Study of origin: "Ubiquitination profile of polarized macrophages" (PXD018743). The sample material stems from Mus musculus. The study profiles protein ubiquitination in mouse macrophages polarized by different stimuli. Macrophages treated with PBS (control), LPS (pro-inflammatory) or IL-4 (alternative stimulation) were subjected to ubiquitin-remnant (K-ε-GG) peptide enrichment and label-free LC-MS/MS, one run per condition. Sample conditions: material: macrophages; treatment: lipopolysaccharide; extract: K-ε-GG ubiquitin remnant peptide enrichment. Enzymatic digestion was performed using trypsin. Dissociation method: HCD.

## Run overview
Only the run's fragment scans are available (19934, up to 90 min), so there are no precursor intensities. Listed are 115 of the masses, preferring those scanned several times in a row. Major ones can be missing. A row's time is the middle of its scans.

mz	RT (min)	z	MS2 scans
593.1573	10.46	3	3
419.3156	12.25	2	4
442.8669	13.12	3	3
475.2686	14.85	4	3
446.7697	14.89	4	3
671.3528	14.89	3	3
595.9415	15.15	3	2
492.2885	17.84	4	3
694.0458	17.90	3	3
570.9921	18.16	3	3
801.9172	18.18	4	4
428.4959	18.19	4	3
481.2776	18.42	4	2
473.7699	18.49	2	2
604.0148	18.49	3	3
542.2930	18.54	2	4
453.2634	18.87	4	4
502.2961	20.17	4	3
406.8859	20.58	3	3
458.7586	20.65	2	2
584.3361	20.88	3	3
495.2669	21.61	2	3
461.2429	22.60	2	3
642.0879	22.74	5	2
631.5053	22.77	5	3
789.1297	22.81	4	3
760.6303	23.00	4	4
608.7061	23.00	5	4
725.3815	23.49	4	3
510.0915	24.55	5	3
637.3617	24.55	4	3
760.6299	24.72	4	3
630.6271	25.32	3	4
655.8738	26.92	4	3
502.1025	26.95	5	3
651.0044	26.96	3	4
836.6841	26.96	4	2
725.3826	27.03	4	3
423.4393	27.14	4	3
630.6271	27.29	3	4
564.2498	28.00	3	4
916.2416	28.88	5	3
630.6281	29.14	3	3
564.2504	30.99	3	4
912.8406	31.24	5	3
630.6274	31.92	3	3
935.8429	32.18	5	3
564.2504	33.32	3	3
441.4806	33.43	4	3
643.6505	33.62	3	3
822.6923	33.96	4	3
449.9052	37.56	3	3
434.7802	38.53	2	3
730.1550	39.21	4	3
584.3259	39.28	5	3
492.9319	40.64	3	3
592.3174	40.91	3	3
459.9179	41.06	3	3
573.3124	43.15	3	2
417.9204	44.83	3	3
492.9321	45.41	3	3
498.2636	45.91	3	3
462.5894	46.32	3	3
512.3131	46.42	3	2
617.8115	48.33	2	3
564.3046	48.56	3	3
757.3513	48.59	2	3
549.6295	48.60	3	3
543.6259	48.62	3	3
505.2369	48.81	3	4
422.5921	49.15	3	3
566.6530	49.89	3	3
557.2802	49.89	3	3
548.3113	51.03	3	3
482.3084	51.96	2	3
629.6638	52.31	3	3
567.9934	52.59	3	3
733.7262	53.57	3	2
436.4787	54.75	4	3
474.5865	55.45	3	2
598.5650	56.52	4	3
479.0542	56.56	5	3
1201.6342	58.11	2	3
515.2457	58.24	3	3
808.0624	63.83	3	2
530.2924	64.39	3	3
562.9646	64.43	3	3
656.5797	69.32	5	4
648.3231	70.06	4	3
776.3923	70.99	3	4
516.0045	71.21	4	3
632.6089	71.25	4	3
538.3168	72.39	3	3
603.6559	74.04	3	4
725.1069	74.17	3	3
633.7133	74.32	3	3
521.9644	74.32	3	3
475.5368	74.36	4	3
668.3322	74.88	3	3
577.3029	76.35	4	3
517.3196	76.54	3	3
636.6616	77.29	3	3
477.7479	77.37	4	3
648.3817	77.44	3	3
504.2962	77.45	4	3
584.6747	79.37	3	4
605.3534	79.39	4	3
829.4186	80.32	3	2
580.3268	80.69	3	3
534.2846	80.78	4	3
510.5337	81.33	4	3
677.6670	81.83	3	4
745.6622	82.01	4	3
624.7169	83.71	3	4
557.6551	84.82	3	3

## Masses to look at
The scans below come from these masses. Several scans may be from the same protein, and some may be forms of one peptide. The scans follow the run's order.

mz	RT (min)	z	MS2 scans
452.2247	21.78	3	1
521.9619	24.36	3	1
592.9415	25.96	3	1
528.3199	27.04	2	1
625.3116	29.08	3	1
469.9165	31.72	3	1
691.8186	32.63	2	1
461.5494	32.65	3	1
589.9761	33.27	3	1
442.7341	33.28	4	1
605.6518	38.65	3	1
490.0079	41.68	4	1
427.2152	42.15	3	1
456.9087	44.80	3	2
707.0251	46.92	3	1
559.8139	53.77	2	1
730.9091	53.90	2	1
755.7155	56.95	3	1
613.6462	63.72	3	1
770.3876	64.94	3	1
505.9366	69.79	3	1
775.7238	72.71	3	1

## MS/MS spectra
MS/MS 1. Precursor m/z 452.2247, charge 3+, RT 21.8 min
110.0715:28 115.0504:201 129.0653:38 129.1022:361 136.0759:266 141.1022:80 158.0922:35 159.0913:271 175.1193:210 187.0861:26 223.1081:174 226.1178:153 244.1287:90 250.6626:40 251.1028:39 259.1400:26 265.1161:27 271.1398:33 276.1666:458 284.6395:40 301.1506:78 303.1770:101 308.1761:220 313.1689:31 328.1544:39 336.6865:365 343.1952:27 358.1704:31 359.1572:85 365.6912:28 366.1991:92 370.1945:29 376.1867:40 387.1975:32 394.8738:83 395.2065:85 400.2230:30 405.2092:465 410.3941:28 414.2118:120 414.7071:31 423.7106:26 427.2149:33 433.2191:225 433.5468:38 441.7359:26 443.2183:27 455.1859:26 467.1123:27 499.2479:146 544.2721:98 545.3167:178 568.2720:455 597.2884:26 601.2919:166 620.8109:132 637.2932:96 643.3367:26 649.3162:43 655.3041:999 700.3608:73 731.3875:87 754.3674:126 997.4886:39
Peptide: DK[GG]DKVSYETR
Estimated confidence: 85%
Could also be: DKDK[GG]VSYETR, probability 10%
The doubt is over which residue is modified.
Protein: Schlafen family member 8 (Slfn8, B1ARD8)
Labelled peaks for the leading candidate:
ion	m/z
Imm-Y	136.0759
y1-NH3	158.0922
y1	175.1193
int(SY-CO)	223.1081
int(DK)	244.1287
int(SY)	251.1028
y2-NH3	259.1400
y2	276.1666
y4^2+	284.6395
b4^2+	301.1506
y5^2+	328.1544
int(DKV)	343.1952
b2	358.1704
y3-H2O	387.1975
y3	405.2092
y7-NH3^2+	433.2191
y7^2+	441.7359
b3-H2O	455.1859
y8^2+	499.2479
y4	568.2720
b4	601.2919
y5-H2O	637.2932
y5	655.3041
b5	700.3608
y6	754.3674
y8	997.4886

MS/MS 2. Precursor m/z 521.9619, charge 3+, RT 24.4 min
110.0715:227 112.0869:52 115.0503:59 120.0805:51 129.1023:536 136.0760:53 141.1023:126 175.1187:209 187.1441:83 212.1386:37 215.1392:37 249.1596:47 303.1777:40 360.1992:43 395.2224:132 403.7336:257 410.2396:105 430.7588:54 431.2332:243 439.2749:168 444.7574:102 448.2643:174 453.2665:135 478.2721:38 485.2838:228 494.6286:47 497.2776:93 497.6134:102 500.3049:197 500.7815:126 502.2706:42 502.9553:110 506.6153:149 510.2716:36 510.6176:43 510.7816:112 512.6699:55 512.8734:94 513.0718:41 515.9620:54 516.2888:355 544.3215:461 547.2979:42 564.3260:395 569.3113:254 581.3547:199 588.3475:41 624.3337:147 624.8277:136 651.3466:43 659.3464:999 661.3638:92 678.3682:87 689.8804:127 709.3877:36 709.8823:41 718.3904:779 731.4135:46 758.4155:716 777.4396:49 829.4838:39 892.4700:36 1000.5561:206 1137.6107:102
Peptide: KGLQHK[GG]VDLQQR
Estimated confidence: 99%
Could also be: none found
Protein: Schlafen family member 8 (Slfn8, B1ARD8)
Labelled peaks:
ion	m/z
Imm-H	110.0715
Imm-R-NH3	112.0869
b3-H2O^2+	141.1023
y1	175.1187
y2	303.1777
b6-NH3^2+	395.2224
b6^2+	403.7336
b4-NH3	410.2396
y3	431.2332
b7-NH3^2+	444.7574
b7^2+	453.2665
y7^2+	500.7815
b8-NH3^2+	502.2706
b8^2+	510.7816
parent-H2O^3+	515.9620
parent-NH3^3+	516.2888
y4	544.3215
b5-NH3	547.2979
b5	564.3260
y8^2+	569.3113
y9-H2O^2+	624.3337
y9-NH3^2+	624.8277
y5	659.3464
y10^2+	689.8804
y11-H2O^2+	709.3877
y11-NH3^2+	709.8823
y11^2+	718.3904
y6	758.4155
y7	1000.5561
y8	1137.6107

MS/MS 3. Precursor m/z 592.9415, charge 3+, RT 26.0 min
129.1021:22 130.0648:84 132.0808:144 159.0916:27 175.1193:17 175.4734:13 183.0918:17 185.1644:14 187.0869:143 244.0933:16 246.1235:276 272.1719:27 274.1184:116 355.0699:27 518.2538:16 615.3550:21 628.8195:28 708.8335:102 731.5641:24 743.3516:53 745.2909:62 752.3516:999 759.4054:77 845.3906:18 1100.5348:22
Peptide: SWSC[Carbamidomethyl]RPEDGSTK[GG]PR
Estimated confidence: 99%
Could also be: none found
Protein: Schlafen family member 8 (Slfn8, B1ARD8)
Labelled peaks:
ion	m/z
Imm-W	159.0916
y1	175.1193
a2	246.1235
y2	272.1719
b2	274.1184
y4	615.3550
y10^2+	628.8195
y11^2+	708.8335
y12-H2O^2+	743.3516
y12^2+	752.3516
y6	759.4054
y13^2+	845.3906
y9	1100.5348

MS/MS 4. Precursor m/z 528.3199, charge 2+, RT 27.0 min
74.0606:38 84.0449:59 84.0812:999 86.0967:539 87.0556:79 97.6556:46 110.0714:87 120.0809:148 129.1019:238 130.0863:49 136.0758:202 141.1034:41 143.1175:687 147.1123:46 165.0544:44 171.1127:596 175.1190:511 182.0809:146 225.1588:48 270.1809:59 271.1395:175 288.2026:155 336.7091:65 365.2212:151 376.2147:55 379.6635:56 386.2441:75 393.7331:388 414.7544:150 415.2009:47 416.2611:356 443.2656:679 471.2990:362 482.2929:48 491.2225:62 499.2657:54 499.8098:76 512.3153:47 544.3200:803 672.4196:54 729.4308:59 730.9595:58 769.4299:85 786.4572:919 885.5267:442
Peptide: GLVK[GG]QQIR
Estimated confidence: 99%
Could also be: none found
Protein: Schlafen family member 8 (Slfn8, B1ARD8)
Labelled peaks:
ion	m/z
Imm-Q-NH3	84.0449
Imm-L/I	86.0967
a2	143.1175
b2	171.1127
y1	175.1190
b3	270.1809
y2	288.2026
y5^2+	393.7331
y3	416.2611
y6^2+	443.2656
int(K[GG]QQ)	499.2657
y7^2+	499.8098
b4	512.3153
y4	544.3200
y5-NH3	769.4299
y5	786.4572
y6	885.5267

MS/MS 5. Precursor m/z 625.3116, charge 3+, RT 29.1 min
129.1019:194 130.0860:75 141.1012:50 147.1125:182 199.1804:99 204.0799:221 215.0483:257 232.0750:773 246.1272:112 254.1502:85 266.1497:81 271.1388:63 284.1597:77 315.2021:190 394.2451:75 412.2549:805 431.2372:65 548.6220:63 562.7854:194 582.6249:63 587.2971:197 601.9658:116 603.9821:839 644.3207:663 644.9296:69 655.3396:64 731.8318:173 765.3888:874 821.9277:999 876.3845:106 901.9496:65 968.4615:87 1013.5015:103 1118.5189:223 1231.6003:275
Peptide: AC[Carbamidomethyl]IK[GG]YRPTDDGAPPAK
Estimated confidence: 99%
Could also be: none found
Protein: Schlafen family member 8 (Slfn8, B1ARD8)
Labelled peaks:
ion	m/z
y1-H2O	129.1019
y1-NH3	130.0860
y1	147.1125
a2	204.0799
b2	232.0750
int(APP)	266.1497
y3	315.2021
y4-H2O	394.2451
y4	412.2549
y11^2+	562.7854
b4	587.2971
y12^2+	644.3207
y7	655.3396
b12^2+	731.8318
y13^2+	765.3888
y14^2+	821.9277
y15^2+	901.9496
y10	968.4615

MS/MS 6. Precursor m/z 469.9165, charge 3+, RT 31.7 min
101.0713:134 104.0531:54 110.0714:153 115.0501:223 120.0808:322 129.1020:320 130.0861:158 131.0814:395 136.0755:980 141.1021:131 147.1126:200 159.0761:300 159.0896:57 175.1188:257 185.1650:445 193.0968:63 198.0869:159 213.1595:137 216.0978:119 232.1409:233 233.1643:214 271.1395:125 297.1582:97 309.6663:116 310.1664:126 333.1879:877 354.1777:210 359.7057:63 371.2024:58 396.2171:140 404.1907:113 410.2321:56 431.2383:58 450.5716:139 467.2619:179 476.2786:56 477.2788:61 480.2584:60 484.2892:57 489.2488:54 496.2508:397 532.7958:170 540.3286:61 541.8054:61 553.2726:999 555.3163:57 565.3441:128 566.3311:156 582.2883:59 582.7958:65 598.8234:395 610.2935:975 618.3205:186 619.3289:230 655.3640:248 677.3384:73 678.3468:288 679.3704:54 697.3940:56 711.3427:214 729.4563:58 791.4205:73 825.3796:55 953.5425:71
Peptide: QK[GG]LVNTGGYTGR
Estimated confidence: 99%
Could also be: none found
Protein: Schlafen family member 8 (Slfn8, B1ARD8) (or a close relative)
Labelled peaks:
ion	m/z
a1	101.0713
int(GG)	115.0501
int(TG-CO)	131.0814
Imm-Y	136.0755
int(TG)	159.0761
y1	175.1188
int(LV-CO)	185.1650
int(NT-H2O)	198.0869
int(LV)	213.1595
int(NT)	216.0978
y2	232.1409
y3	333.1879
b2-NH3	354.1777
b2	371.2024
y8-H2O^2+	404.1907
b3-NH3	467.2619
b3	484.2892
y4	496.2508
y5	553.2726
b4-H2O	565.3441
b4-NH3	566.3311
y6	610.2935
b5	697.3940
y7	711.3427
y8	825.3796

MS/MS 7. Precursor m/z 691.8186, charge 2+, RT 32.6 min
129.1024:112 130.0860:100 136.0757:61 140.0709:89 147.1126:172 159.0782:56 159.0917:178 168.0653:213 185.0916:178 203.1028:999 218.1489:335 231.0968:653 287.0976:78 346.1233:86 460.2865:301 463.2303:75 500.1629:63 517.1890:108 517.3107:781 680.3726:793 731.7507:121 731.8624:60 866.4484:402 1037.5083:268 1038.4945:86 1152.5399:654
Peptide: TEDGNWYGK[GG]AK
Estimated confidence: 99%
Could also be: none found
Protein: Schlafen family member 8 (Slfn8, B1ARD8)
Labelled peaks:
ion	m/z
y1-H2O	129.1024
y1-NH3	130.0860
Imm-Y	136.0757
y1	147.1126
Imm-W	159.0917
a2	203.1028
y2	218.1489
b2	231.0968
int(DGN)	287.0976
b3	346.1233
y3	460.2865
int(YGK[GG])	463.2303
b5-NH3	500.1629
b5	517.1890
y4	517.3107
y5	680.3726
y6	866.4484
y8	1037.5083
y9	1152.5399

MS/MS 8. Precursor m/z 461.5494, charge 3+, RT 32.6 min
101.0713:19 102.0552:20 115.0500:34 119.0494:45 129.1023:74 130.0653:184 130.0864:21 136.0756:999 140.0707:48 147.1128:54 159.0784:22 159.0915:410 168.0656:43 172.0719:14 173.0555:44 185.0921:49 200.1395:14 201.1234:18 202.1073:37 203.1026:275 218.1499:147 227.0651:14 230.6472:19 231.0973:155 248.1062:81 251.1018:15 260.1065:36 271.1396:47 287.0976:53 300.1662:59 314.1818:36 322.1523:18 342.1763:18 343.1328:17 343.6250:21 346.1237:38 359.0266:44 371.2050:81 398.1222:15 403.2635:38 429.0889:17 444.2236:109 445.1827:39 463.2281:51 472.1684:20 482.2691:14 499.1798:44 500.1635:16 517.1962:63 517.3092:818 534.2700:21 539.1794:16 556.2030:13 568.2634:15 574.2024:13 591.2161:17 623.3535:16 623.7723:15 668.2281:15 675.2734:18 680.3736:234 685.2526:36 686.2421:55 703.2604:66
Same neutral mass as scan 7, in a different charge state and at about the same time. Recurring here: that scan's b2, b3, y1, y2, y4 and y5.
Peptide: TEDGNWYGK[GG]AK
Estimated confidence: 99%
Could also be: none found
Protein: Schlafen family member 8 (Slfn8, B1ARD8)
Labelled peaks:
ion	m/z
Imm-E	102.0552
y1-H2O	129.1023
y1-NH3	130.0864
Imm-Y	136.0756
y1	147.1128
Imm-W	159.0915
int(GN)	172.0719
int(DG)	173.0555
y2-H2O	200.1395
y2-NH3	201.1234
a2	203.1026
y2	218.1499
y3^2+	230.6472
b2	231.0973
int(DGN)	287.0976
int(GK[GG])	300.1662
int(K[GG]A)	314.1818
b3	346.1237
int(GK[GG]A)	371.2050
int(YGK[GG])	463.2281
b5-H2O	499.1798
b5-NH3	500.1635
y4	517.3092
int(YGK[GG]A)	534.2700
y9-NH3^2+	568.2634
y5	680.3736
b6-H2O	685.2526
b6-NH3	686.2421

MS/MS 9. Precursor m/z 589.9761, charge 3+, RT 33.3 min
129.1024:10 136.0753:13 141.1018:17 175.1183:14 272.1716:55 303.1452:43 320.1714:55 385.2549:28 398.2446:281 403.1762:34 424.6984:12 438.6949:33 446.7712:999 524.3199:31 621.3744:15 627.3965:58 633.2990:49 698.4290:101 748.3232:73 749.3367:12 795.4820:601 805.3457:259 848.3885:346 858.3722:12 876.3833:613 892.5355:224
Peptide: YRPTDDGAPPAK[GG]IPR
Estimated confidence: 99%
Could also be: none found
Protein: Schlafen family member 8 (Slfn8, B1ARD8)
Labelled peaks:
ion	m/z
Imm-Y	136.0753
y1	175.1183
y2	272.1716
b2-NH3	303.1452
b2	320.1714
y3	385.2549
y6^2+	398.2446
b7^2+	403.1762
b8^2+	438.6949
y7^2+	446.7712
int(PAK[GG]I)	524.3199
int(PPAK[GG]I)	621.3744
y4	627.3965
b5	633.2990
y5	698.4290
b6	748.3232
y6	795.4820
b7	805.3457
a8	848.3885
b8-H2O	858.3722
b8	876.3833
y7	892.5355

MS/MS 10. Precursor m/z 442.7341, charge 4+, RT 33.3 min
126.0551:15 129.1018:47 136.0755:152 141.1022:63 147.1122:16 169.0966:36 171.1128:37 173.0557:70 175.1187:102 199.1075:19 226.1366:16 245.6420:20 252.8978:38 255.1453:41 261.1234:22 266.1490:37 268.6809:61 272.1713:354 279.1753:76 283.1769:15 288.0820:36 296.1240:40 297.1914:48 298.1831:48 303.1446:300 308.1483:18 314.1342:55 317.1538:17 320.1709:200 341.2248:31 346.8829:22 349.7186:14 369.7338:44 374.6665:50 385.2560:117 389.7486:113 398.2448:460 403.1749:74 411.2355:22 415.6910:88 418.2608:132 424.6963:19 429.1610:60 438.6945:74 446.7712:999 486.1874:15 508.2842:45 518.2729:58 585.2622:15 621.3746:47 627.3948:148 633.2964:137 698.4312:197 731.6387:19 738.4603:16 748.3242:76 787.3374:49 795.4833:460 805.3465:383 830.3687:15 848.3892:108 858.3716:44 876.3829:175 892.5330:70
The same neutral mass as scan 9, at another charge and at about the same time. Recurring here: scan 9's y2, y3, y4, y5, y6, y6^2+, y7 and y7^2+.
Peptide: YRPTDDGAPPAK[GG]IPR
Estimated confidence: 99%
Could also be: none found
Protein: Schlafen family member 8 (Slfn8, B1ARD8)
Labelled peaks:
ion	m/z
Imm-Y	136.0755
int(AP-CO)	141.1022
int(AP)	169.0966
int(PT-CO)	171.1128
int(DG)	173.0557
y1	175.1187
int(PT)	199.1075
y2-NH3	255.1453
int(APP)	266.1490
y2	272.1713
int(DDG)	288.0820
int(PTD-H2O)	296.1240
y7^3+	298.1831
b2-NH3	303.1446
b5-H2O^2+	308.1483
int(PTD)	314.1342
b5^2+	317.1538
b2	320.1709
y5^2+	349.7186
b6^2+	374.6665
y3	385.2560
y6^2+	398.2448
b7^2+	403.1749
int(PAK[GG])	411.2355
int(PTDD)	429.1610
b8^2+	438.6945
y7^2+	446.7712
int(PPAK[GG])	508.2842
b4	518.2729
int(PPAK[GG]I)	621.3746
y4	627.3948
b5	633.2964
y5	698.4312
b6	748.3242
b7-H2O	787.3374
y6	795.4833
b7	805.3465
a8	848.3892
b8-H2O	858.3716
b8	876.3829
y7	892.5330

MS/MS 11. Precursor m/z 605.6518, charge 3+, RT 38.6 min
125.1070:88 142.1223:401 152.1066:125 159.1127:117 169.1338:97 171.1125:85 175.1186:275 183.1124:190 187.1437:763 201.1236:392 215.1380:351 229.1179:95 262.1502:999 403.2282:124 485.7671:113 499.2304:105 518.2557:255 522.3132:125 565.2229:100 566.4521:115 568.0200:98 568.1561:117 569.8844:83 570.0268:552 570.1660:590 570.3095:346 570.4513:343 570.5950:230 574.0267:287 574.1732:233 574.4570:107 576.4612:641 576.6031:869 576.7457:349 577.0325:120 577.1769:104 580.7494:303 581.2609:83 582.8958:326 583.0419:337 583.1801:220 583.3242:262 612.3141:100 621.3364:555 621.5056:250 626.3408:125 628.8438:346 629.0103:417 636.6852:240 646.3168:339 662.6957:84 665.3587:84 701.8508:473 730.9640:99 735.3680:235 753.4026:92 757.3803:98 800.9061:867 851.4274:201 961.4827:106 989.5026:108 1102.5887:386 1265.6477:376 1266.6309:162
Peptide: LTPTHYLTK[GG]QDVER
Estimated confidence: 99%
Could also be: none found
Protein: Dolichyl-diphosphooligosaccharide--protein glycosyltransferase subunit 2 (Rpn2, Q9DBG6)
Labelled peaks:
ion	m/z
y1	175.1186
a2	187.1437
b2	215.1380
y3	403.2282
int(PTHY)	499.2304
y4	518.2557
int(PTHYL)	612.3141
y5	646.3168
y10^2+	701.8508
y12^2+	800.9061
y13^2+	851.4274
y7	989.5026
y8	1102.5887
y9	1265.6477

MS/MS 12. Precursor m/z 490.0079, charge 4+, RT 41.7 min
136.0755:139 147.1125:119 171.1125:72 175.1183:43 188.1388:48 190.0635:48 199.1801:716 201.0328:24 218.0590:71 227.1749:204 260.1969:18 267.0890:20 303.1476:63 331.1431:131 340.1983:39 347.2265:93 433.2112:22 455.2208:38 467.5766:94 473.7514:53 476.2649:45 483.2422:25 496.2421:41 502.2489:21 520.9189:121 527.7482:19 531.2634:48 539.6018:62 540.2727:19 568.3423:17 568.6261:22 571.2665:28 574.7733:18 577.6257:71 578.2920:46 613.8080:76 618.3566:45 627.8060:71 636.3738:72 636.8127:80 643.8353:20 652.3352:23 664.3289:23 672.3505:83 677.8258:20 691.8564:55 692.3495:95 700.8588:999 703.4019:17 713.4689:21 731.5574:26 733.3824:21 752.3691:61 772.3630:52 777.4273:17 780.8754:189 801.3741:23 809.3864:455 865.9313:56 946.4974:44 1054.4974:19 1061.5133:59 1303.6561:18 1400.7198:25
Peptide: IILGC[Carbamidomethyl]PK[GG]DNVDRDSLK
Estimated confidence: 99%
Could also be: none found
Protein: Schlafen family member 8 (Slfn8, B1ARD8)
Labelled peaks:
ion	m/z
y1	147.1125
int(LG)	171.1125
int(GC[Carbamidomethyl]-CO)	190.0635
a2	199.1801
int(GC[Carbamidomethyl])	218.0590
b2	227.1749
y2	260.1969
int(LGC[Carbamidomethyl])	331.1431
int(PK[GG])	340.1983
y3	347.2265
y11^3+	467.5766
y8^2+	473.7514
y12^3+	520.9189
y9^2+	531.2634
y14^3+	577.6257
y5	618.3566
y10^2+	652.3352
y11-H2O^2+	691.8564
y11-NH3^2+	692.3495
y11^2+	700.8588
y6	733.3824
y12-NH3^2+	772.3630
y12^2+	780.8754
y13^2+	809.3864
y14^2+	865.9313
y8	946.4974
y9	1061.5133
y10	1303.6561
y11	1400.7198

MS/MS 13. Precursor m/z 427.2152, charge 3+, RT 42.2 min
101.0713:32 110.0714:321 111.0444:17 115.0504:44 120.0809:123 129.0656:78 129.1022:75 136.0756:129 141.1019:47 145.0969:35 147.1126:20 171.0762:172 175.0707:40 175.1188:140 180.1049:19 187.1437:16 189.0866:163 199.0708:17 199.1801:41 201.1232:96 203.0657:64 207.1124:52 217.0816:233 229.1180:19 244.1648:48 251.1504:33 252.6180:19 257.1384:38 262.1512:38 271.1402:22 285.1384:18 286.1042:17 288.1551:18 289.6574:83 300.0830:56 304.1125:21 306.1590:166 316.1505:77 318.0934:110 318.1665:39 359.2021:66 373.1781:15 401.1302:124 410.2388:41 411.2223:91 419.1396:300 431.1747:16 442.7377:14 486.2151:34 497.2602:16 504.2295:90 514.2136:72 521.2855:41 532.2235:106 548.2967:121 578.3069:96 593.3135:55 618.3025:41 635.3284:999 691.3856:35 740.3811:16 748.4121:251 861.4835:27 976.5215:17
Peptide: TDSDIISK[GG]MR
Estimated confidence: 99%
Could also be: none found
Protein: U2 small nuclear ribonucleoprotein B'' (Snrpb2, Q9CQI7)
Labelled peaks:
ion	m/z
int(DS-CO)	175.0707
y1	175.1188
a2	189.0866
b2-H2O	199.0708
int(IS)	201.1232
int(DS)	203.0657
b2	217.0816
int(DI)	229.1180
b3-H2O	286.1042
int(DSD-H2O)	300.0830
b3	304.1125
y2	306.1590
int(SDI)	316.1505
int(DSD)	318.0934
y4^2+	318.1665
b4-H2O	401.1302
b4	419.1396
int(DSDI)	431.1747
a5	504.2295
b5-H2O	514.2136
b5	532.2235
y3	548.2967
y4-NH3	618.3025
y4	635.3284
y5	748.4121
y7	976.5215

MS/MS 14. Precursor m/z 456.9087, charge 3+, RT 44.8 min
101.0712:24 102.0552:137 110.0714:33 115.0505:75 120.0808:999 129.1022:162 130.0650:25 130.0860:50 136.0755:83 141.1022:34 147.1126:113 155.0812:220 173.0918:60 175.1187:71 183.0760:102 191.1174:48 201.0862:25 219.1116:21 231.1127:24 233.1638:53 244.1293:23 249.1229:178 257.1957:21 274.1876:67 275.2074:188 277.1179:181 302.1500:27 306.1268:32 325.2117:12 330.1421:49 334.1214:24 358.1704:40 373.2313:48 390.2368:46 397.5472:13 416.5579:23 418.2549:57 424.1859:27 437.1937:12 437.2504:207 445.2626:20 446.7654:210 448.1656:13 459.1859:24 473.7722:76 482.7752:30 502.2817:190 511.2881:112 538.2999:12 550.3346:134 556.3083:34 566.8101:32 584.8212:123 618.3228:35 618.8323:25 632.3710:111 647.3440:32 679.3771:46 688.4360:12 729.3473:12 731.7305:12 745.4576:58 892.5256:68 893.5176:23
Peptide: EAFEFLK[GG]DKK
Estimated confidence: 99%
Could also be: none found
Protein: Schlafen family member 8 (Slfn8, B1ARD8)
Labelled peaks:
ion	m/z
a1	102.0552
Imm-F	120.0808
y1-H2O	129.1022
y1-NH3	130.0860
y1	147.1126
a2	173.0918
b2-H2O	183.0760
int(AF-CO)	191.1174
b2	201.0862
int(AF)	219.1116
int(DK)	244.1293
int(FE-CO)	249.1229
y2-H2O	257.1957
y2	275.2074
int(FE)	277.1179
b3-H2O	330.1421
int(K[GG]D)	358.1704
y5^2+	373.2313
y3	390.2368
int(FEF)	424.1859
y6^2+	446.7654
b4-H2O	459.1859
y7-H2O^2+	502.2817
y7^2+	511.2881
y8^2+	584.8212
int(FLK[GG]D)	618.3228
y4	632.3710
y5	745.4576
y6	892.5256

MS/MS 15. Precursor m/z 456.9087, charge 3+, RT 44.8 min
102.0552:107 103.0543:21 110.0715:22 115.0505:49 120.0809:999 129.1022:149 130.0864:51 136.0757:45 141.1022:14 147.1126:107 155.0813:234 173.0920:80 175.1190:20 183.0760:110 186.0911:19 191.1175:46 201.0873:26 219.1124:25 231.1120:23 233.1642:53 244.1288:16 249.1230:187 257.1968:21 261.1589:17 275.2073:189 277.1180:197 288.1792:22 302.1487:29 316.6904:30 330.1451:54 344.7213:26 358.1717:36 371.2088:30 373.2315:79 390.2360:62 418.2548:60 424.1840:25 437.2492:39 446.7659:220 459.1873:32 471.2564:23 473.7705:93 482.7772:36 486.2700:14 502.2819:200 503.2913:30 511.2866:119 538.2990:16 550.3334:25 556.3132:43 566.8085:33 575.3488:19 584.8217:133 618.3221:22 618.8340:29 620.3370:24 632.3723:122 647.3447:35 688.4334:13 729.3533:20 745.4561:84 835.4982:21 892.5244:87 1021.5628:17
The same precursor as scan 14 and at about the same time. The peaks in common include scan 14's y3, y4, y5, y5^2+, y6, y6^2+, y7^2+ and y8^2+.
Peptide: EAFEFLK[GG]DKK
Estimated confidence: 99%
Could also be: none found
Protein: Schlafen family member 8 (Slfn8, B1ARD8)
Labelled peaks:
ion	m/z
a1	102.0552
Imm-F	120.0809
y1-H2O	129.1022
y1-NH3	130.0864
y1	147.1126
a2	173.0920
b2-H2O	183.0760
int(AF-CO)	191.1175
b2	201.0873
int(AF)	219.1124
int(FL-CO)	233.1642
int(DK)	244.1288
int(FE-CO)	249.1230
y2-H2O	257.1968
int(FL)	261.1589
y2	275.2073
int(FE)	277.1180
y4^2+	316.6904
b3-H2O	330.1451
int(K[GG]D)	358.1717
y5^2+	373.2315
y3	390.2360
int(FEF)	424.1840
y6^2+	446.7659
b4-H2O	459.1873
int(LK[GG]D)	471.2564
int(K[GG]DK)	486.2700
y7-H2O^2+	502.2819
y7^2+	511.2866
y8^2+	584.8217
int(FLK[GG]D)	618.3221
y9^2+	620.3370
y4	632.3723
y5	745.4561
y6	892.5244
y7	1021.5628

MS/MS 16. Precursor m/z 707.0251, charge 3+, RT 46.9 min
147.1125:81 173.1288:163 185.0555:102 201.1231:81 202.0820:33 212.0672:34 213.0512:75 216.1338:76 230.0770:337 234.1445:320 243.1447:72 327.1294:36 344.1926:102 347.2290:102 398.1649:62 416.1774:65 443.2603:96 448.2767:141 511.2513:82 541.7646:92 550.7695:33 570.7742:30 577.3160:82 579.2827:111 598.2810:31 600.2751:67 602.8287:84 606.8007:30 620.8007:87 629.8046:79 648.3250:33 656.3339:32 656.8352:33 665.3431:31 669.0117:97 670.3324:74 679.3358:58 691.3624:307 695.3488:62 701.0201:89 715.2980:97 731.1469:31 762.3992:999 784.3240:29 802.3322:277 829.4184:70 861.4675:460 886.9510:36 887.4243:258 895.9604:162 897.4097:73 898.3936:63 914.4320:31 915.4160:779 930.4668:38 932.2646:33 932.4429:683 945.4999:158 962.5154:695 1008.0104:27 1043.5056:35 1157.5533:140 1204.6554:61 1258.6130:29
Peptide: DNVDRDSLK[GG]TVANETISK
Estimated confidence: 99%
Could also be: none found
Protein: Schlafen family member 8 (Slfn8, B1ARD8)
Labelled peaks:
ion	m/z
y1	147.1125
int(SL-CO)	173.1288
int(SL)	201.1231
a2	202.0820
b2-H2O	212.0672
b2-NH3	213.0512
y2-H2O	216.1338
b2	230.0770
y2	234.1445
int(K[GG]T)	344.1926
y3	347.2290
int(ANET)	416.1774
int(SLK[GG])	443.2603
y4	448.2767
y5	577.3160
b9^2+	579.2827
b5	600.2751
y10^2+	602.8287
b10-H2O^2+	620.8007
b10^2+	629.8046
b11-H2O^2+	670.3324
b11^2+	679.3358
y6	691.3624
parent-H2O^3+	701.0201
b6	715.2980
y7	762.3992
b7-H2O	784.3240
b7	802.3322
y8	861.4675
a8	887.4243
y15^2+	895.9604
b8-H2O	897.4097
b8-NH3	898.3936
b8	915.4160
y16^2+	945.4999
y9	962.5154
b9	1157.5533
y10	1204.6554
b10	1258.6130

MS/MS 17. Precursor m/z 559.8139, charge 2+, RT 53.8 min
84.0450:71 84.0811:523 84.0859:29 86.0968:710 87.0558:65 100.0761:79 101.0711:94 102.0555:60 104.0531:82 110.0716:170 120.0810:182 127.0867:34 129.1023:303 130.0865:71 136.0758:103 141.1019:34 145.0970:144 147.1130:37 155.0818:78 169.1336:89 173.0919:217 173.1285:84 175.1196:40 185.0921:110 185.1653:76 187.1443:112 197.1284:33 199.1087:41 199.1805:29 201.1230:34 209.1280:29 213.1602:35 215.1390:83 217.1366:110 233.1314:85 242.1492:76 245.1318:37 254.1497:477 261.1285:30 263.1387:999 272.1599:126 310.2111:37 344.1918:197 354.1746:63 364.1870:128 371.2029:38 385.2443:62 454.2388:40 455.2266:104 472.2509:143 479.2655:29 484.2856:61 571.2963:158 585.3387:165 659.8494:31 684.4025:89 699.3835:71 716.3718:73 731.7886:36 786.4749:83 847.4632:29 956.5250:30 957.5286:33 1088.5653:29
Peptide: ATVLQK[GG]TPF
Estimated confidence: 99%
Could also be: none found
Protein: Dolichyl-diphosphooligosaccharide--protein glycosyltransferase subunit 2 (Rpn2, Q9DBG6)
Labelled peaks:
ion	m/z
Imm-Q-NH3	84.0450
Imm-L/I	86.0968
Imm-Q	101.0711
Imm-F	120.0810
a2	145.0970
b2-H2O	155.0818
b2	173.0919
int(TV-CO)	173.1285
int(VL-CO)	185.1653
int(TP)	199.1087
int(TV)	201.1230
int(VL)	213.1602
int(LQ)	242.1492
b3-H2O	254.1497
y2	263.1387
b3	272.1599
int(K[GG]T)	344.1918
y3	364.1870
int(QK[GG])	371.2029
b4	385.2443
int(QK[GG]T-H2O)	454.2388
int(QK[GG]T)	472.2509
int(LQK[GG])	484.2856
int(LQK[GG]T)	585.3387
y5-H2O	716.3718
y6	847.4632

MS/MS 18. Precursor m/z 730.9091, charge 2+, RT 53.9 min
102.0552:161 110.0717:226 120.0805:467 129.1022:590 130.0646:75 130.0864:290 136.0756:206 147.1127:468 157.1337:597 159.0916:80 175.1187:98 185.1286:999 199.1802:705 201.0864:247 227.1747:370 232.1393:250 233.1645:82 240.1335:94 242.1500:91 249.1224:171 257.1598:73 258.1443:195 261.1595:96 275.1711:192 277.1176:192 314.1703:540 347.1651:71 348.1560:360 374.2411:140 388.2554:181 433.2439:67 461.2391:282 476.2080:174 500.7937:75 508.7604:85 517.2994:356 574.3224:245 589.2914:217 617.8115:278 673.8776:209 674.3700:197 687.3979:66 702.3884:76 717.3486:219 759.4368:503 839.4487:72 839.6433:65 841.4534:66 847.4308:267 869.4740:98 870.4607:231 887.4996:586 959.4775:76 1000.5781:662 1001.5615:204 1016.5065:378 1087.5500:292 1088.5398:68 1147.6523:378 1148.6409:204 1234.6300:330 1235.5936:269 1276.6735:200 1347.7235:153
Peptide: IAEFLQK[GG]ELQK
Estimated confidence: 99%
Could also be: none found
Protein: Schlafen family member 8 (Slfn8, B1ARD8)
Labelled peaks:
ion	m/z
Imm-E	102.0552
Imm-F	120.0805
y1-H2O	129.1022
y1-NH3	130.0864
y1	147.1127
a2	157.1337
b2	185.1286
int(AE)	201.0864
int(FL-CO)	233.1645
int(LQ)	242.1500
int(EF-CO)	249.1224
y2-H2O	257.1598
y2-NH3	258.1443
int(FL)	261.1595
y2	275.1711
int(EF)	277.1176
b3	314.1703
int(AEF)	348.1560
y3	388.2554
a4	433.2439
b4	461.2391
y7^2+	500.7937
y4	517.2994
b5	574.3224
y10^2+	674.3700
b6	702.3884
y5	759.4368
y6-H2O	869.4740
y6-NH3	870.4607
y6	887.4996
y7	1000.5781
y8	1147.6523
y10	1347.7235

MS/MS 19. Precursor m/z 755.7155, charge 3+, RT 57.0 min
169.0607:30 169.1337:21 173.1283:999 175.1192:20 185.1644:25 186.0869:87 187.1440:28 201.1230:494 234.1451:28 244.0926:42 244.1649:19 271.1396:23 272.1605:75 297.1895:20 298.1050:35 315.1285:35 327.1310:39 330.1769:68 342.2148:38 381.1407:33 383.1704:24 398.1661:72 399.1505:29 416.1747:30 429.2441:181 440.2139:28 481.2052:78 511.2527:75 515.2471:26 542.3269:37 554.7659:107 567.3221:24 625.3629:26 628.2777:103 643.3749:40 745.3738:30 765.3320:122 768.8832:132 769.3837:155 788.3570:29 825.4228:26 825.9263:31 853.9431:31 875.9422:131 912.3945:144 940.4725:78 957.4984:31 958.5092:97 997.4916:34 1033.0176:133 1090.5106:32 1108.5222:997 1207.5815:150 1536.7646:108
Peptide: TVANETISK[GG]VPVFHFC[Carbamidomethyl]SSK
Estimated confidence: 99%
Could also be: none found
Protein: Schlafen family member 8 (Slfn8, B1ARD8)
Labelled peaks:
ion	m/z
a2	173.1283
int(AN)	186.0869
b2	201.1230
y2	234.1451
int(NE)	244.0926
a3	244.1649
b3	272.1605
int(ANE)	315.1285
int(SK[GG])	330.1769
int(K[GG]V)	342.2148
y6^2+	383.1704
int(ANET)	416.1747
int(SK[GG]V)	429.2441
y4	481.2052
b5	515.2471
int(ISK[GG]V)	542.3269
y9^2+	554.7659
y5	628.2777
y6	765.3320
y12^2+	768.8832
y12^2+ M+1	769.3837
int(PVFHFC[Carbamidomethyl])	788.3570
y13^2+	825.4228
y13^2+ M+1	825.9263
y14^2+	875.9422
y7	912.3945
y15^2+	940.4725
y16^2+	997.4916
y17^2+	1033.0176
y9-H2O	1090.5106
y9	1108.5222
y10	1207.5815
y12	1536.7646

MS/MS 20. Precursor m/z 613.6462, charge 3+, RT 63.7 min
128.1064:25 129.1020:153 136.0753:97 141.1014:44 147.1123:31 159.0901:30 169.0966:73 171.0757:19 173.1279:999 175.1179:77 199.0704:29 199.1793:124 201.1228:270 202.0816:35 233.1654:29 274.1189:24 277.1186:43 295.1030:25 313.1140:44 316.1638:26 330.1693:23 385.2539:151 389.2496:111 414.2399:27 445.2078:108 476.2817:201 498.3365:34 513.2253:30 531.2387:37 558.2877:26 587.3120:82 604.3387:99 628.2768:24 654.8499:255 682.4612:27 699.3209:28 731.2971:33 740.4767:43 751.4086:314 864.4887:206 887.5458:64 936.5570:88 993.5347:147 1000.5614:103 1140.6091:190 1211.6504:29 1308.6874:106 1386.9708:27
Peptide: SLESNPAFEIFQSK[GG]K
Estimated confidence: 99%
Could also be: none found
Protein: Schlafen family member 8 (Slfn8, B1ARD8) (or a close relative)
Labelled peaks:
ion	m/z
y1-H2O	129.1020
int(PA-CO)	141.1014
y1	147.1123
int(PA)	169.0966
a2	173.1279
b2	201.1228
int(SN)	202.0816
int(FE)	277.1186
int(PAF)	316.1638
b3	330.1693
y2	389.2496
int(PAFE)	445.2078
y3	476.2817
b5-H2O	513.2253
b5	531.2387
int(PAFEI)	558.2877
y4-NH3	587.3120
y4	604.3387
y10^2+	654.8499
y5	751.4086
y6	864.4887
y7	993.5347
y8	1140.6091
y9	1211.6504
y10	1308.6874

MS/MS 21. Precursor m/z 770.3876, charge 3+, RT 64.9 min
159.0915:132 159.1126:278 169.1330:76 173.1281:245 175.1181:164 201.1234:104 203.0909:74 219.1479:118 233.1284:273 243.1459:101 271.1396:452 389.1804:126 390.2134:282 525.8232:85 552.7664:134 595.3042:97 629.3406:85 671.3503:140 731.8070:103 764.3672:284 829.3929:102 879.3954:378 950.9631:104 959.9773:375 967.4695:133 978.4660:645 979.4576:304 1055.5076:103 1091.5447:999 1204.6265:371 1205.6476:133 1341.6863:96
Peptide: FK[GG]TNSFQHIIVDEAQNFR at M+1
Estimated confidence: 90%
Could also be: none found
Protein: Schlafen family member 8 (Slfn8, B1ARD8)
Labelled peaks:
ion	m/z
y1	175.1181
b2	390.2134
b8^2+	552.7664
y11^2+	671.3503
y6	764.3672
y7	879.3954
y16-H2O^2+	950.9631
y16^2+	959.9773
b7	967.4695
y8	978.4660
y9	1091.5447
y10	1204.6265
y11	1341.6863

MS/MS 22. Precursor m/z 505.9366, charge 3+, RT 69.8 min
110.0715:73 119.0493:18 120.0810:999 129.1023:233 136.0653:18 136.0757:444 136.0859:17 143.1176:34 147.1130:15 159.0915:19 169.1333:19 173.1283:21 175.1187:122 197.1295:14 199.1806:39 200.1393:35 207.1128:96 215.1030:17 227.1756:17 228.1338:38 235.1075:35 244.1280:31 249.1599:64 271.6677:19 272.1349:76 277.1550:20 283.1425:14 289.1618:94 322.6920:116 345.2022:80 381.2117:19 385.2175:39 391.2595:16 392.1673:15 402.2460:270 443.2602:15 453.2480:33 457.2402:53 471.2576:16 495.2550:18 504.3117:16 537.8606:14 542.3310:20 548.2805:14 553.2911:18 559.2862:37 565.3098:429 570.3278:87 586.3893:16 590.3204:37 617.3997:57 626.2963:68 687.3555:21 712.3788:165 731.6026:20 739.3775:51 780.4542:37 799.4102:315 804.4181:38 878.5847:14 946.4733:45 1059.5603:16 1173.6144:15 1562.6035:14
Peptide: none found

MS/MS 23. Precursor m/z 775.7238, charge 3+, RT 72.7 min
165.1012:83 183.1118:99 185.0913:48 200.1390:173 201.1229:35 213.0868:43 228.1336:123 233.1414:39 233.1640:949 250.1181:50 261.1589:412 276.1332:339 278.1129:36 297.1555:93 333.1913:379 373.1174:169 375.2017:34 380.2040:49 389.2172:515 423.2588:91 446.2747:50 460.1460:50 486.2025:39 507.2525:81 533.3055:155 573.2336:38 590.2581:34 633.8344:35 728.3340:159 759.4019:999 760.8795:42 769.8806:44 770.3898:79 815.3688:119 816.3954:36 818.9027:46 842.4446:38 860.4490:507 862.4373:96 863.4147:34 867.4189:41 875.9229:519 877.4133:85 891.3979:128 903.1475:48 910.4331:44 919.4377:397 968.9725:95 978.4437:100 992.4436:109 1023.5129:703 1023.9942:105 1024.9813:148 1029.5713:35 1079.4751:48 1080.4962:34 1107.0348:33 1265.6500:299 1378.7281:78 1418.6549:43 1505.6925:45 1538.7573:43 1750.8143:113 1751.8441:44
Peptide: LFQVSPDC[Carbamidomethyl]LK[GG]YTPESLWK
Estimated confidence: 99%
Could also be: none found
Protein: Schlafen family member 8 (Slfn8, B1ARD8)
Labelled peaks:
ion	m/z
int(SL-H2O)	183.1118
int(SP)	185.0913
int(QV-CO)	200.1390
int(SL)	201.1229
int(PD)	213.0868
int(QV)	228.1336
a2	233.1640
b2	261.1589
int(FQ)	276.1332
y2	333.1913
int(PDC[Carbamidomethyl])	373.1174
int(FQV)	375.2017
y6^2+	380.2040
b3	389.2172
y3	446.2747
int(SPDC[Carbamidomethyl])	460.1460
int(PDC[Carbamidomethyl]L)	486.2025
int(K[GG]YT)	507.2525
y4	533.3055
int(PDC[Carbamidomethyl]LK[GG])	728.3340
y6	759.4019
y11-H2O^2+	760.8795
y11^2+	769.8806
y7-H2O	842.4446
y7	860.4490
y13-NH3^2+	867.4189
y13^2+	875.9229
int(PDC[Carbamidomethyl]LK[GG]Y)	891.3979
y14-H2O^2+	910.4331
y14^2+	919.4377
y15^2+	968.9725
y8	1023.5129
y16-H2O^2+	1023.9942
y9	1265.6500
y10	1378.7281
y11	1538.7573

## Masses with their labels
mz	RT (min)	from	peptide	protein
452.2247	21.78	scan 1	DK[GG]DKVSYETR (site uncertain)	Slfn8
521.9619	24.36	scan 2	KGLQHK[GG]VDLQQR	Slfn8
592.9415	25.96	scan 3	SWSC[Carbamidomethyl]RPEDGSTK[GG]PR	Slfn8
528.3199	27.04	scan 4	GLVK[GG]QQIR	Slfn8
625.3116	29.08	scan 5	AC[Carbamidomethyl]IK[GG]YRPTDDGAPPAK	Slfn8
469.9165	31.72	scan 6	QK[GG]LVNTGGYTGR	Slfn8 (or a close relative)
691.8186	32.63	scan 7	TEDGNWYGK[GG]AK	Slfn8
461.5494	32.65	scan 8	TEDGNWYGK[GG]AK	Slfn8
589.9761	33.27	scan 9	YRPTDDGAPPAK[GG]IPR	Slfn8
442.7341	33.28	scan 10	YRPTDDGAPPAK[GG]IPR	Slfn8
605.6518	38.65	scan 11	LTPTHYLTK[GG]QDVER	Rpn2
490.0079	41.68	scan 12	IILGC[Carbamidomethyl]PK[GG]DNVDRDSLK	Slfn8
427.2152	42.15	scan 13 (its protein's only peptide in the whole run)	TDSDIISK[GG]MR	Snrpb2 (rests on one peptide)
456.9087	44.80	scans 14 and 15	EAFEFLK[GG]DKK	Slfn8
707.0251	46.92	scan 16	DNVDRDSLK[GG]TVANETISK	Slfn8
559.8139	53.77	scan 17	ATVLQK[GG]TPF	Rpn2
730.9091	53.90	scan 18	IAEFLQK[GG]ELQK	Slfn8
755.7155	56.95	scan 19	TVANETISK[GG]VPVFHFC[Carbamidomethyl]SSK	Slfn8
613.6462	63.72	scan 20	SLESNPAFEIFQSK[GG]K	Slfn8 (or a close relative)
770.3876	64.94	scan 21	FK[GG]TNSFQHIIVDEAQNFR at M+1	Slfn8
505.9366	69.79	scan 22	unknown	-
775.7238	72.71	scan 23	LFQVSPDC[Carbamidomethyl]LK[GG]YTPESLWK	Slfn8

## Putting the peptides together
- Scans 1, 2, 3, 4, 5, 6, 7, 8, 9, 10, 12, 14, 15, 16, 18, 19, 20, 21 and 23: 16 peptides of Schlafen family member 8 (Slfn8, B1ARD8). These scans cover residues 110-123, 146-174, 180-194, 251-295, 385-414, 425-432, 496-507, 659-687 and 739-749 of its 910 residues. 2 of the peptides could also come from a close relative.
- Scans 11 and 17: 2 peptides of Dolichyl-diphosphooligosaccharide--protein glycosyltransferase subunit 2 (Rpn2, Q9DBG6). These scans cover residues 23-36 and 317-325 of its 631 residues.